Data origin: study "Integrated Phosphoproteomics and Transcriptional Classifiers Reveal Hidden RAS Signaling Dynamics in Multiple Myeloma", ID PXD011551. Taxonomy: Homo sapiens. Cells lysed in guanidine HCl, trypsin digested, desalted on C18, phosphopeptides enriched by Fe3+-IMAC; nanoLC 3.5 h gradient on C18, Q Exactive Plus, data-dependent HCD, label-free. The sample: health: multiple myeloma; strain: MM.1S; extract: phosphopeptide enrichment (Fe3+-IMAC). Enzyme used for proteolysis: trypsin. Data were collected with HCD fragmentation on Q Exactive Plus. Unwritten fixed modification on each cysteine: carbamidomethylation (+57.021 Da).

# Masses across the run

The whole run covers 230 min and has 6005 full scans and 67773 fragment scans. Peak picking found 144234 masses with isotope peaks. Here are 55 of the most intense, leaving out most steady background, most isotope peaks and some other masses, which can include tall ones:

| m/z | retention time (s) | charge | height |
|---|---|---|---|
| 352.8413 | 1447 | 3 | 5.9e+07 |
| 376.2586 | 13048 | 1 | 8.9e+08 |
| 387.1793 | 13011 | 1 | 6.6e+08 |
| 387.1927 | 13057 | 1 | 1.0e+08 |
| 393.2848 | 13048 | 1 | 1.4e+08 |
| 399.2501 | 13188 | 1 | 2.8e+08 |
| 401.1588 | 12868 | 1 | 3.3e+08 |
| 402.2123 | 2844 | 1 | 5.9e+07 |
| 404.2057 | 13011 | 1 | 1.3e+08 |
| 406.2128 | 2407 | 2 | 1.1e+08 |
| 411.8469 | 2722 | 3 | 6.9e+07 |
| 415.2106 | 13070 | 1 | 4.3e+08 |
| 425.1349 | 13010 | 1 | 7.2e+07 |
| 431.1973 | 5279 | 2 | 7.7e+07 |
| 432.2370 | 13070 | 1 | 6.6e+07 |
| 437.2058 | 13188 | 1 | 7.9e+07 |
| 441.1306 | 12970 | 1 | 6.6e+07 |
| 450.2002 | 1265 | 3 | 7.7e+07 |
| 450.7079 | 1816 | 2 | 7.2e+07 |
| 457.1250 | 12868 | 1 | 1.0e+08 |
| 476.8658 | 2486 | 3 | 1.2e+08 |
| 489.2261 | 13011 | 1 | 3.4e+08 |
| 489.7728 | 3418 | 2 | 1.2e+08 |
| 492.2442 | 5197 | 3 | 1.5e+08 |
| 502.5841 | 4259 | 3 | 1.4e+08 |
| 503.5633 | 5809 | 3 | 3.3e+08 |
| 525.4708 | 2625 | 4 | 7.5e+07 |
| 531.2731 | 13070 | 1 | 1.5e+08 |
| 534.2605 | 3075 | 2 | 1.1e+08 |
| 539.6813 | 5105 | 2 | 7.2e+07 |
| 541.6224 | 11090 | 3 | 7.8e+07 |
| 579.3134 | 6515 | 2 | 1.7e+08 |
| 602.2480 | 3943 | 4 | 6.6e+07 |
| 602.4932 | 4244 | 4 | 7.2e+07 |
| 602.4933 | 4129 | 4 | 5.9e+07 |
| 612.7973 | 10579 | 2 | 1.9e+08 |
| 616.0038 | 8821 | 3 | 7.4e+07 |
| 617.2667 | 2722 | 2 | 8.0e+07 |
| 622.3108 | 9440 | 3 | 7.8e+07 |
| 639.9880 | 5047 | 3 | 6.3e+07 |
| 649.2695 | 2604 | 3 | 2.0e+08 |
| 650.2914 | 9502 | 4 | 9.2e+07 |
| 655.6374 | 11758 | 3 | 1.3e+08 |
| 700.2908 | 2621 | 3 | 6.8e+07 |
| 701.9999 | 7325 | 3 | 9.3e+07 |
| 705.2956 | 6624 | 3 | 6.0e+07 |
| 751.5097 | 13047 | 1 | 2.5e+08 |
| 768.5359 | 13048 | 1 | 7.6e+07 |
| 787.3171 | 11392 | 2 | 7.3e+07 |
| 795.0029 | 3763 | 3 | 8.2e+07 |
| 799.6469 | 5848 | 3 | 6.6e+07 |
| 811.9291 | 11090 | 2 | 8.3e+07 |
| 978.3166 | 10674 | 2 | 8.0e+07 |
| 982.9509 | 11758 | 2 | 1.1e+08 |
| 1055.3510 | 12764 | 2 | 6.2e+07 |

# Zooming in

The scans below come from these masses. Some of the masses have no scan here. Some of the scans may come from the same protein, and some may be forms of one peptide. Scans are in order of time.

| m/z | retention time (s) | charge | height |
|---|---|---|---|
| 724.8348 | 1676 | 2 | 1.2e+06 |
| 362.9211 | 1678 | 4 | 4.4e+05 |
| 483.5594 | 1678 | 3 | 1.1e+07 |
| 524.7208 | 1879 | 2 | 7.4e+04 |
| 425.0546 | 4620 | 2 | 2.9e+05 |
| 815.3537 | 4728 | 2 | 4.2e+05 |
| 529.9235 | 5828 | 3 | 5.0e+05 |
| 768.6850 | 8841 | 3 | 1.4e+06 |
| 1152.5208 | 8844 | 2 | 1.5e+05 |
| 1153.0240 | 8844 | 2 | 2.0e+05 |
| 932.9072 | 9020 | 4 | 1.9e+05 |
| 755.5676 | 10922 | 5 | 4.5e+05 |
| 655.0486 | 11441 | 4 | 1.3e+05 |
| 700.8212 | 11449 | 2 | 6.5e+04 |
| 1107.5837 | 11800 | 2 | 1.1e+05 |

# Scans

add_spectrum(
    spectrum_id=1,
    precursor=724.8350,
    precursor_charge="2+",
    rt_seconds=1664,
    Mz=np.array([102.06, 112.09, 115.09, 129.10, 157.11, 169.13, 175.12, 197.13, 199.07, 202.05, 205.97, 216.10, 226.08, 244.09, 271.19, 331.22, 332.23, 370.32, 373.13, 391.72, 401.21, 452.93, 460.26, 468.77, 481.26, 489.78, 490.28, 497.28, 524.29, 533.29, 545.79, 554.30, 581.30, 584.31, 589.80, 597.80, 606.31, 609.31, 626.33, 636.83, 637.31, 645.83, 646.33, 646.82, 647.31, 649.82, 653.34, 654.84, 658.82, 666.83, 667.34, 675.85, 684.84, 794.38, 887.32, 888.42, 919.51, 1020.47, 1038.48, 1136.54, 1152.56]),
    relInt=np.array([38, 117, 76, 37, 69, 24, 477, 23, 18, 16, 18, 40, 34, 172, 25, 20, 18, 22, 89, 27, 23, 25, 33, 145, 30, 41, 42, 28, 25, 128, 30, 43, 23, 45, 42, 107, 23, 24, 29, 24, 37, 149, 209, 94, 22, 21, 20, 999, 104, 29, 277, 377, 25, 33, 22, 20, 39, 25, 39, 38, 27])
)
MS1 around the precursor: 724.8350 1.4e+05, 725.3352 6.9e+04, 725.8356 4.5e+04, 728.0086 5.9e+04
Peptide: NEEPVRS[Phospho]PERR
Assignment confidence: 0.99
Source protein: SWI/SNF complex subunit SMARCC1 (SMARCC1, Q92922)
Annotated peaks: 175.12 -> y1, 331.22 -> y2, 460.26 -> y3, 244.09 -> b2, 373.13 -> b3, 157.11 -> y1-H2O, 626.33 -> y5-H3PO4, 391.72 -> y6-H3PO4++, 489.78 -> y8-H3PO4++, 554.30 -> y9-H3PO4++, 226.08 -> b2-H2O, 794.38 -> b7-H3PO4, 1020.47 -> b9-H3PO4, 216.10 -> a2, 675.85 -> parent-H3PO4++, 102.06 -> imm. E, 112.09 -> imm. R-NH3, 490.28 -> y8-H3PO4++ 13C

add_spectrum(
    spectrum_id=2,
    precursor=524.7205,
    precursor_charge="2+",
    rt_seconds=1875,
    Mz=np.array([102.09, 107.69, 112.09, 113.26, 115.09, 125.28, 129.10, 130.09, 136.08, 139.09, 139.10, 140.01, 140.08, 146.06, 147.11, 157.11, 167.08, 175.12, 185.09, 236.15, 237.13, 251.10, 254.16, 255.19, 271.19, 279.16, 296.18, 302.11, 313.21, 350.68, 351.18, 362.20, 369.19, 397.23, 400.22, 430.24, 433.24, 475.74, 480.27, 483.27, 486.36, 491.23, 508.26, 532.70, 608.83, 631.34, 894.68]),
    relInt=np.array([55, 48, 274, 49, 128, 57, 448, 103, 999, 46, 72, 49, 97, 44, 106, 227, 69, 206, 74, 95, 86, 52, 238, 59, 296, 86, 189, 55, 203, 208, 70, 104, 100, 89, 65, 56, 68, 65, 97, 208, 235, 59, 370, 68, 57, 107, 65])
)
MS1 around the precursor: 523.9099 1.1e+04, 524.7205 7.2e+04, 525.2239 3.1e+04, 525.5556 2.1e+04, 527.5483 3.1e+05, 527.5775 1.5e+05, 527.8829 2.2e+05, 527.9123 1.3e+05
Peptide: YSS[Phospho]PTAGSAK
Assignment confidence: 0.85
Also possible: none of these, 0.15
Source protein: Retinoblastoma-like protein 1 (RBL1, P28749)
Annotated peaks: 147.11 -> y1, 362.20 -> y4, 433.24 -> y5, 631.34 -> y7, 251.10 -> b2, 129.10 -> y1-H2O, 130.09 -> y1-NH3, 350.68 -> y8-H3PO4++, 136.08 -> imm. Y

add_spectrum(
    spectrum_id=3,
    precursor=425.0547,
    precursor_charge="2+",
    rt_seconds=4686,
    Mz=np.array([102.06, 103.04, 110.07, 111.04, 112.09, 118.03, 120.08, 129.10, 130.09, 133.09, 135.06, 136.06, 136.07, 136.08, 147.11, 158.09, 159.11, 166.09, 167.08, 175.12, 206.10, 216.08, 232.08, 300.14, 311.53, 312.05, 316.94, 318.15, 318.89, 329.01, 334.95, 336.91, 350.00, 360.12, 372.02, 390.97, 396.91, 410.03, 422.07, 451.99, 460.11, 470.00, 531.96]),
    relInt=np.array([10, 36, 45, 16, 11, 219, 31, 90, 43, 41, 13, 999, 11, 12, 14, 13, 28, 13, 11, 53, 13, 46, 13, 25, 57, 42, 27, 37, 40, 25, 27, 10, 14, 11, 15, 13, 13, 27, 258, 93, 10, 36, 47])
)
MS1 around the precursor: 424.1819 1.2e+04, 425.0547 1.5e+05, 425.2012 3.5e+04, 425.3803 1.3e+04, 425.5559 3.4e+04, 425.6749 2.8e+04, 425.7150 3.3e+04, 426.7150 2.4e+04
Peptide: unassigned

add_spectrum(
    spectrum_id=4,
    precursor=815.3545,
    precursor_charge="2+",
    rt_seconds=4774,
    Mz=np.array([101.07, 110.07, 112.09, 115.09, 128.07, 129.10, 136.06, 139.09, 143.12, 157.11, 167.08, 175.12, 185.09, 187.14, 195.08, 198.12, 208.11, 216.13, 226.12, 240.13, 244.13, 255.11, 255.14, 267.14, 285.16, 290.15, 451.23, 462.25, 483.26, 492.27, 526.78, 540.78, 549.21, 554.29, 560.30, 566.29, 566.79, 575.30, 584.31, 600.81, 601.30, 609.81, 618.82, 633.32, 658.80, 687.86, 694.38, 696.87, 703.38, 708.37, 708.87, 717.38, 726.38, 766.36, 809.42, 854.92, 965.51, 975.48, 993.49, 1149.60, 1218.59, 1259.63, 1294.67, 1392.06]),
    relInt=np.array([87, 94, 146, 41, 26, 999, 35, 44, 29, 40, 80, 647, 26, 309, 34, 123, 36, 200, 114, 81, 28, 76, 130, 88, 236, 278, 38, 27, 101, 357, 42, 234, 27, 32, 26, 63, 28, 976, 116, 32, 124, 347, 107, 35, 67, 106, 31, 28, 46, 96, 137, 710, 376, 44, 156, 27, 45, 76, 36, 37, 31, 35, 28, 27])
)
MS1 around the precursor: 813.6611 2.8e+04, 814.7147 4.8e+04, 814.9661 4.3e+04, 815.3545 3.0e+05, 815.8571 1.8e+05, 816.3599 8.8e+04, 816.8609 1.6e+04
Peptide: no reliable match

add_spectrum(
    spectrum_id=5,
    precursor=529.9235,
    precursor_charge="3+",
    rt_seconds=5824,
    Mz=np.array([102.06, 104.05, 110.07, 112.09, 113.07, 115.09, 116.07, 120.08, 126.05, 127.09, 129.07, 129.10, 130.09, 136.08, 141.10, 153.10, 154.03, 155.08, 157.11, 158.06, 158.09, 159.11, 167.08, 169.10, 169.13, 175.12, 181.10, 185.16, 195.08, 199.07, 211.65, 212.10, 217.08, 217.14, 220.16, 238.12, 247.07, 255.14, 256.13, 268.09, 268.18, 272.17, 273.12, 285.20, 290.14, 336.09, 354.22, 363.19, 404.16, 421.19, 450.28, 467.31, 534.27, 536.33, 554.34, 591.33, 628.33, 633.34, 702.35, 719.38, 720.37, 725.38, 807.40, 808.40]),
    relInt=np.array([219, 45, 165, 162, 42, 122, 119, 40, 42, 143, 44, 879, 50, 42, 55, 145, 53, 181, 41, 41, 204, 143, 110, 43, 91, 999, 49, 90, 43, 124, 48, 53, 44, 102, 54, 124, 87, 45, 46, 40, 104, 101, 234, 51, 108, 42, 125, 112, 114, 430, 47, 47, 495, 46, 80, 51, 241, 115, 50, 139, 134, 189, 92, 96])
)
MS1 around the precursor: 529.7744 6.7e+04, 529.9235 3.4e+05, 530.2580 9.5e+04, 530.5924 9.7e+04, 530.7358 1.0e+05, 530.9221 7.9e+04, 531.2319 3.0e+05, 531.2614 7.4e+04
Peptide: KRS[Phospho]LSESSVIMDR
Assignment confidence: 0.85
Also possible: KRSLS[Phospho]ESSVIMDR, 0.10
Source protein: Zinc finger protein 106 (ZNF106, Q9H2Y7)
Annotated peaks (top candidate): 175.12 -> y1, 290.14 -> y2, 421.19 -> y3, 534.27 -> y4, 633.34 -> y5, 720.37 -> y6, 807.40 -> y7, 285.20 -> b2, 157.11 -> y1-H2O, 158.09 -> y1-NH3, 273.12 -> y2-NH3, 404.16 -> y3-NH3, 702.35 -> y6-H2O, 268.18 -> b2-NH3, 354.22 -> b3-H3PO4, 467.31 -> b4-H3PO4, 554.34 -> b5-H3PO4, 199.07 -> internal SE-H2O, 217.08 -> internal SE, 247.07 -> internal MD, 102.06 -> imm. E, 104.05 -> imm. M, 112.09 -> imm. R-NH3, 808.40 -> y7 13C

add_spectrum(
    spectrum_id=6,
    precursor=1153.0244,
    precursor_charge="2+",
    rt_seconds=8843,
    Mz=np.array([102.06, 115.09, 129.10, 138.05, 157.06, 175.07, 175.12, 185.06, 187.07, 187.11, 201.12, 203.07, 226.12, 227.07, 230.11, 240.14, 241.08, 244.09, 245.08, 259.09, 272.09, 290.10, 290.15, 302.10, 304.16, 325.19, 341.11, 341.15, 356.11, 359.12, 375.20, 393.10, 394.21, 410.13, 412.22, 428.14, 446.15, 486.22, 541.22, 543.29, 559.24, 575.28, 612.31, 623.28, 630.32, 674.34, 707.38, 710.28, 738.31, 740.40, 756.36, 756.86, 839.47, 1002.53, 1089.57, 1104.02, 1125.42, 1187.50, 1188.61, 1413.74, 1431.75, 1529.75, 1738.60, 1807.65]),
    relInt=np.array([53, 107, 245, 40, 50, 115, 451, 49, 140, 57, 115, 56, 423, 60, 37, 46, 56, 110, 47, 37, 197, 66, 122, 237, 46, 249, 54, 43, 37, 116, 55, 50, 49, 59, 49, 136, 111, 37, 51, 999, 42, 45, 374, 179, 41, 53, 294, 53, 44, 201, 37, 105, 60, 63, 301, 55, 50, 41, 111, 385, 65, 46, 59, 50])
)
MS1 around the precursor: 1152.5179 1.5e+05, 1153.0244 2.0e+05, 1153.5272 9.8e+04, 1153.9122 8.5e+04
Peptide: DSSSSLTDPQVSYVKS[Phospho]PAAER picked at isotope +1
Assignment confidence: 0.99
Source protein: FERM, ARHGEF and pleckstrin domain-containing protein 2 (FARP2, O94887)
Annotated peaks: 175.12 -> y1, 304.16 -> y2, 375.20 -> y3, 543.29 -> y5, 710.28 -> y6, 756.36 -> y13++, 203.07 -> b2, 290.10 -> b3, 612.31 -> y6-H3PO4, 740.40 -> y7-H3PO4, 839.47 -> y8-H3PO4, 1002.53 -> y9-H3PO4, 1089.57 -> y10-H3PO4, 1413.74 -> y13-H3PO4, 707.38 -> y13-H3PO4++, 185.06 -> b2-H2O, 272.09 -> b3-H2O, 359.12 -> b4-H2O, 446.15 -> b5-H2O, 559.24 -> b6-H2O, 1187.50 -> b12-NH3, 175.07 -> a2, 187.11 -> internal VS, 201.12 -> internal SL, 226.12 -> internal PQ, 240.14 -> internal PAA, 325.19 -> internal PQV, 341.15 -> internal DPQ, 412.22 -> internal PQVS, 575.28 -> internal PQVSY, 102.06 -> imm. E, 756.86 -> y13++ 13C

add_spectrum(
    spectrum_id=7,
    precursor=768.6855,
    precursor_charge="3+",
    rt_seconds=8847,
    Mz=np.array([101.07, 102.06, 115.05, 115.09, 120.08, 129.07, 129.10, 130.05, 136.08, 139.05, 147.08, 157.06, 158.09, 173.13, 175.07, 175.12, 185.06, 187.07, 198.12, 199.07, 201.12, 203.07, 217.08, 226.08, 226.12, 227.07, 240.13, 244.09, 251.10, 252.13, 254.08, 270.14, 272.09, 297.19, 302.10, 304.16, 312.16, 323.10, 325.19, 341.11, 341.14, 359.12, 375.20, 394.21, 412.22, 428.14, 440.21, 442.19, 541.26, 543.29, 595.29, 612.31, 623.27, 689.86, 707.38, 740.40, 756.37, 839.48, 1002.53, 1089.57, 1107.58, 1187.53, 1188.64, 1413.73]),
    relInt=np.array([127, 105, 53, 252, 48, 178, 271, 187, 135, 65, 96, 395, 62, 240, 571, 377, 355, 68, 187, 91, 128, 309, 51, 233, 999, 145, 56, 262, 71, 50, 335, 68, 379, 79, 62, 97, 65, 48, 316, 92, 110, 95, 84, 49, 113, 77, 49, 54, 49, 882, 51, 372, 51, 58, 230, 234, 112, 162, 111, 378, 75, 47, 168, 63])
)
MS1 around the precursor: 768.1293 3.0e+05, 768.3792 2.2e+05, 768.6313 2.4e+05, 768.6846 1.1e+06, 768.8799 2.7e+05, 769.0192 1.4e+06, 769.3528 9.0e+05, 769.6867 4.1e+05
Peptide: DSSSSLTDPQVSYVKS[Phospho]PAAER
Assignment confidence: 0.99
Source protein: FERM, ARHGEF and pleckstrin domain-containing protein 2 (FARP2, O94887)
Annotated peaks: 175.12 -> y1, 304.16 -> y2, 375.20 -> y3, 543.29 -> y5, 1187.53 -> y10, 756.37 -> y13++, 203.07 -> b2, 158.09 -> y1-NH3, 612.31 -> y6-H3PO4, 740.40 -> y7-H3PO4, 839.48 -> y8-H3PO4, 1002.53 -> y9-H3PO4, 1089.57 -> y10-H3PO4, 1188.64 -> y11-H3PO4, 707.38 -> y13-H3PO4++, 185.06 -> b2-H2O, 272.09 -> b3-H2O, 359.12 -> b4-H2O, 175.07 -> a2, 173.13 -> internal SL-CO, 198.12 -> internal PQ-CO, 199.07 -> internal TD-H2O, 201.12 -> internal SL, 217.08 -> internal TD, 226.12 -> internal PQ, 240.13 -> internal PAA, 251.10 -> internal SY, 325.19 -> internal PQV, 341.14 -> internal DPQ, 412.22 -> internal PQVS, 440.21 -> internal DPQV, 442.19 -> internal TDPQ, 101.07 -> imm. Q, 102.06 -> imm. E, 136.08 -> imm. Y

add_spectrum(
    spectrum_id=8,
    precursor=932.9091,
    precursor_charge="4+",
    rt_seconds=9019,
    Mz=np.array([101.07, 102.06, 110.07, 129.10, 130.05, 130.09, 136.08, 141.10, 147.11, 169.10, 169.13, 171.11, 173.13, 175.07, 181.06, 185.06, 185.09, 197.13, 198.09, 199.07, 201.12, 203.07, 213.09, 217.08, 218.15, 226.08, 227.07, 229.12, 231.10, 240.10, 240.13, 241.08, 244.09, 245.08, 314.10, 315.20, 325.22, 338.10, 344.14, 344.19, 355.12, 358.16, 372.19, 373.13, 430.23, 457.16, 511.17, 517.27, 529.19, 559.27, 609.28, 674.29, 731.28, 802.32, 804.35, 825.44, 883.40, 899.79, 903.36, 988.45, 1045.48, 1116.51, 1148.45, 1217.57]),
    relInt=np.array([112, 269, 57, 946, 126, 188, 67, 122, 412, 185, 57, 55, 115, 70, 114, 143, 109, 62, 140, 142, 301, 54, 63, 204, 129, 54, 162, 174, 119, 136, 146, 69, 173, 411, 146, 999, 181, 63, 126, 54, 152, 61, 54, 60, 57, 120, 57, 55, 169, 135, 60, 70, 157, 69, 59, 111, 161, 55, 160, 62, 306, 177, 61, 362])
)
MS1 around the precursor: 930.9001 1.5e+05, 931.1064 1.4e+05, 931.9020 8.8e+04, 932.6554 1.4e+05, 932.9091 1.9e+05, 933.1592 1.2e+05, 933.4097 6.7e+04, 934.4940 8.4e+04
Peptide: DSENT[Phospho]PVKGGTVADLDEQDEETVTAGGKEDEDPAK picked at isotope +2
Assignment confidence: 0.75
Also possible: DS[Phospho]ENTPVKGGTVADLDEQDEETVTAGGKEDEDPAK picked at isotope +2, 0.10; DSENTPVKGGT[Phospho]VADLDEQDEETVTAGGKEDEDPAK picked at isotope +2, 0.05
Source protein: SWI/SNF complex subunit SMARCC1 (SMARCC1, Q92922)
Annotated peaks (top candidate): 147.11 -> y1, 218.15 -> y2, 315.20 -> y3, 430.23 -> y4, 559.27 -> y5, 674.29 -> y6, 988.45 -> y9, 1045.48 -> y10, 1116.51 -> y11, 1217.57 -> y12, 609.28 -> y12++, 203.07 -> b2, 129.10 -> y1-H2O, 130.09 -> y1-NH3, 201.12 -> y2-NH3, 185.06 -> b2-H2O, 314.10 -> b3-H2O, 529.19 -> b5-H3PO4, 1148.45 -> b11-H2O, 175.07 -> a2, 325.22 -> internal PVK, 344.14 -> internal DLD, 344.19 -> internal KGGT, 355.12 -> internal DEQ-H2O, 358.16 -> internal LDE, 372.19 -> internal GGKE, 373.13 -> internal DEQ, 457.16 -> internal DEDP, 101.07 -> imm. Q, 102.06 -> imm. E

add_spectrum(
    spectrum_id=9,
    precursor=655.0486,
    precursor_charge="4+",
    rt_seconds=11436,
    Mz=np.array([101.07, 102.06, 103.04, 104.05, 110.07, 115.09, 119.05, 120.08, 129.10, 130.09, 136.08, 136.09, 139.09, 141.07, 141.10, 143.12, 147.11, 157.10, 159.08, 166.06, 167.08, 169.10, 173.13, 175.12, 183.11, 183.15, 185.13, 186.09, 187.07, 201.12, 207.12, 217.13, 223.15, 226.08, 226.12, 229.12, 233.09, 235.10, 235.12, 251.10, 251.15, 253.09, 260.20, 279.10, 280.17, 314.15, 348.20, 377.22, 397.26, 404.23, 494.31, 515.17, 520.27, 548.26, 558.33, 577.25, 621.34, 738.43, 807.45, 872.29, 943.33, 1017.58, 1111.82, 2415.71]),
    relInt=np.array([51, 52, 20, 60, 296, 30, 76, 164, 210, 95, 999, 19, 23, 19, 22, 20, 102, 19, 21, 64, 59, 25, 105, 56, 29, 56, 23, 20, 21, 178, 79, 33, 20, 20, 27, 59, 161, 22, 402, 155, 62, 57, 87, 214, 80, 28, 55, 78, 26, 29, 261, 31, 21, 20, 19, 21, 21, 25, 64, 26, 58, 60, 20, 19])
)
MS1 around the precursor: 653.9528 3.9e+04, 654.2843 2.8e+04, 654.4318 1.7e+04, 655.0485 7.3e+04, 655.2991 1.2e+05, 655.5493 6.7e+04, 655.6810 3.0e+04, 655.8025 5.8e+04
Peptide: YDLANQDHMMDAPPLS[Phospho]PFPHIK
Assignment confidence: 0.90
Source protein: Retinoblastoma-like protein 1 (RBL1, P28749)
Annotated peaks: 147.11 -> y1, 260.20 -> y2, 397.26 -> y3, 494.31 -> y4, 738.43 -> y6, 279.10 -> b2, 129.10 -> y1-H2O, 130.09 -> y1-NH3, 807.45 -> y7-H3PO4, 404.23 -> y7-H3PO4++, 1017.58 -> y9-H3PO4, 251.10 -> a2, 141.10 -> internal AP-CO, 159.08 -> internal DA-CO, 169.10 -> internal AP, 185.13 -> internal LA, 186.09 -> internal AN, 187.07 -> internal DA, 201.12 -> internal DL-CO, 207.12 -> internal PH-CO, 223.15 -> internal HI-CO, 229.12 -> internal DL, 235.12 -> internal PH, 251.15 -> internal HI, 253.09 -> internal DH, 348.20 -> internal PHI, 515.17 -> internal DHMM, 101.07 -> imm. Q, 104.05 -> imm. M, 110.07 -> imm. H, 120.08 -> imm. F, 136.08 -> imm. Y

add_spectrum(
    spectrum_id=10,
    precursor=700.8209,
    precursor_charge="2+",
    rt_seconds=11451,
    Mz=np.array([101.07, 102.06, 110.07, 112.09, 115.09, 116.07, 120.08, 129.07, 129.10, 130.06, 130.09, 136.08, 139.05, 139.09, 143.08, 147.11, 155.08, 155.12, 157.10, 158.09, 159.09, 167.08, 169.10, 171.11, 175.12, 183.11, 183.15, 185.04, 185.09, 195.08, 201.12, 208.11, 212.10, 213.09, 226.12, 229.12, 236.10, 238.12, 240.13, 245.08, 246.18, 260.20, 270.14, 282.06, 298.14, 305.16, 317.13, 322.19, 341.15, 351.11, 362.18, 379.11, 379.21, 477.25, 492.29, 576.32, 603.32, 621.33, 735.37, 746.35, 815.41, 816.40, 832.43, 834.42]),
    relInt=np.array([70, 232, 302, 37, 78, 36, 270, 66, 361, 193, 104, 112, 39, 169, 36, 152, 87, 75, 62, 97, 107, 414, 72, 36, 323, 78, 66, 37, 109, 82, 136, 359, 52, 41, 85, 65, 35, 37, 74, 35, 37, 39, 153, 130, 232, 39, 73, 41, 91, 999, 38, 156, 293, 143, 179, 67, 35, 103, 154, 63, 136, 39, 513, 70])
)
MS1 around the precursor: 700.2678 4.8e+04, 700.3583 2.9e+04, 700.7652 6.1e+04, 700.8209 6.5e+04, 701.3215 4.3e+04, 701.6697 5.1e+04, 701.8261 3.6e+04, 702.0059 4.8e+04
Peptide: IDS[Phospho]LMNAVGCLK
Assignment confidence: 0.90
Source protein: Outer dense fiber protein 2 (ODF2, Q5BJF6)
Annotated peaks: 147.11 -> y1, 260.20 -> y2, 477.25 -> y4, 576.32 -> y5, 229.12 -> b2, 129.10 -> y1-H2O, 130.09 -> y1-NH3, 298.14 -> b3-H3PO4, 201.12 -> a2

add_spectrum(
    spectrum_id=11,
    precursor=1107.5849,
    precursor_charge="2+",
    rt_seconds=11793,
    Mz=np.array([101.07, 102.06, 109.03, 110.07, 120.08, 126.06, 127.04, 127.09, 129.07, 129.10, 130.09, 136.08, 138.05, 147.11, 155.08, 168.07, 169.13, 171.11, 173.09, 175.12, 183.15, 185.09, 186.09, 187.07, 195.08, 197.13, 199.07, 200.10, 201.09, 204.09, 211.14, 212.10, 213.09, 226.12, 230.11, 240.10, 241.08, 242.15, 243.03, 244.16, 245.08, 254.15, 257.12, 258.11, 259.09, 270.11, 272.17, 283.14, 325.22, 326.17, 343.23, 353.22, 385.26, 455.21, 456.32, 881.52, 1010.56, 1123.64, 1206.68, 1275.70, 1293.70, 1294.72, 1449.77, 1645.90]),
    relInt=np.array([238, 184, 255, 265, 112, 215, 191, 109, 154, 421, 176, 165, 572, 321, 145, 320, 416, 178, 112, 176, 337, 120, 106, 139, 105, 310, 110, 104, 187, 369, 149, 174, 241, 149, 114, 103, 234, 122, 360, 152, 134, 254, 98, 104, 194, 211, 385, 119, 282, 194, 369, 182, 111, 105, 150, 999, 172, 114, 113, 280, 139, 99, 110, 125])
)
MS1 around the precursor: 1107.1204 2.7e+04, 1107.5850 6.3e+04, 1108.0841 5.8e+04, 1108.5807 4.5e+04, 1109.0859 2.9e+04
Peptide: LGAQTPVGVST[Phospho]LEPGQTLLPR
Assignment confidence: 0.70
Also possible: LGAQTPVGVS[Phospho]TLEPGQTLLPR, 0.20; LGAQT[Phospho]PVGVSTLEPGQTLLPR, 0.05
Source protein: FERM, ARHGEF and pleckstrin domain-containing protein 2 (FARP2, O94887)
Annotated peaks (top candidate): 175.12 -> y1, 272.17 -> y2, 385.26 -> y3, 881.52 -> y8, 1010.56 -> y9, 1123.64 -> y10, 171.11 -> b2, 242.15 -> b3, 1206.68 -> y11-H3PO4, 101.07 -> imm. Q, 102.06 -> imm. E

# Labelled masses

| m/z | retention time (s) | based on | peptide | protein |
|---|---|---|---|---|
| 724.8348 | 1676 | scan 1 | NEEPVRS[Phospho]PERR | SMARCC1 |
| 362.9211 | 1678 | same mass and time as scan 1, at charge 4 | NEEPVRS[Phospho]PERR | SMARCC1 |
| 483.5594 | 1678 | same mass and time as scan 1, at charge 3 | NEEPVRS[Phospho]PERR | SMARCC1 |
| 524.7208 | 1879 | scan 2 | YSS[Phospho]PTAGSAK | RBL1 |
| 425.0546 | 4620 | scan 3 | unknown | - |
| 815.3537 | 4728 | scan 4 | unknown | - |
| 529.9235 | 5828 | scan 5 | KRS[Phospho]LSESSVIMDR (site uncertain) | ZNF106 |
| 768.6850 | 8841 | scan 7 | DSSSSLTDPQVSYVKS[Phospho]PAAER | FARP2 |
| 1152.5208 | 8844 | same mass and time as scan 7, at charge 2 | DSSSSLTDPQVSYVKS[Phospho]PAAER | FARP2 |
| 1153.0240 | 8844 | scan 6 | DSSSSLTDPQVSYVKS[Phospho]PAAER picked at isotope +1 | FARP2 |
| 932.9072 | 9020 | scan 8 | DSENT[Phospho]PVKGGTVADLDEQDEETVTAGGKEDEDPAK picked at isotope +2 (site uncertain) | SMARCC1 |
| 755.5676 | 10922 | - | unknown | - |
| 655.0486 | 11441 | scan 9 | YDLANQDHMMDAPPLS[Phospho]PFPHIK | RBL1 |
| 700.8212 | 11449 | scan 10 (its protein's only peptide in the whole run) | IDS[Phospho]LMNAVGCLK | ODF2 (rests on one peptide) |
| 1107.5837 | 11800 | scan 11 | LGAQTPVGVST[Phospho]LEPGQTLLPR (site uncertain) | FARP2 |

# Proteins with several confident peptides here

- Scans 1 and 8: 2 peptides of SWI/SNF complex subunit SMARCC1 (SMARCC1, Q92922). These scans cover residues 304-314 and 394-428 of its 1105 residues.
- Scans 2 and 9: 2 peptides of Retinoblastoma-like protein 1 (RBL1, P28749). These scans cover residues 648-657 and 949-970 of its 1068 residues.
- Scans 6, 7 and 11: 2 peptides of FERM, ARHGEF and pleckstrin domain-containing protein 2 (FARP2, O94887). These scans cover residues 18-38 and 424-444 of its 1054 residues.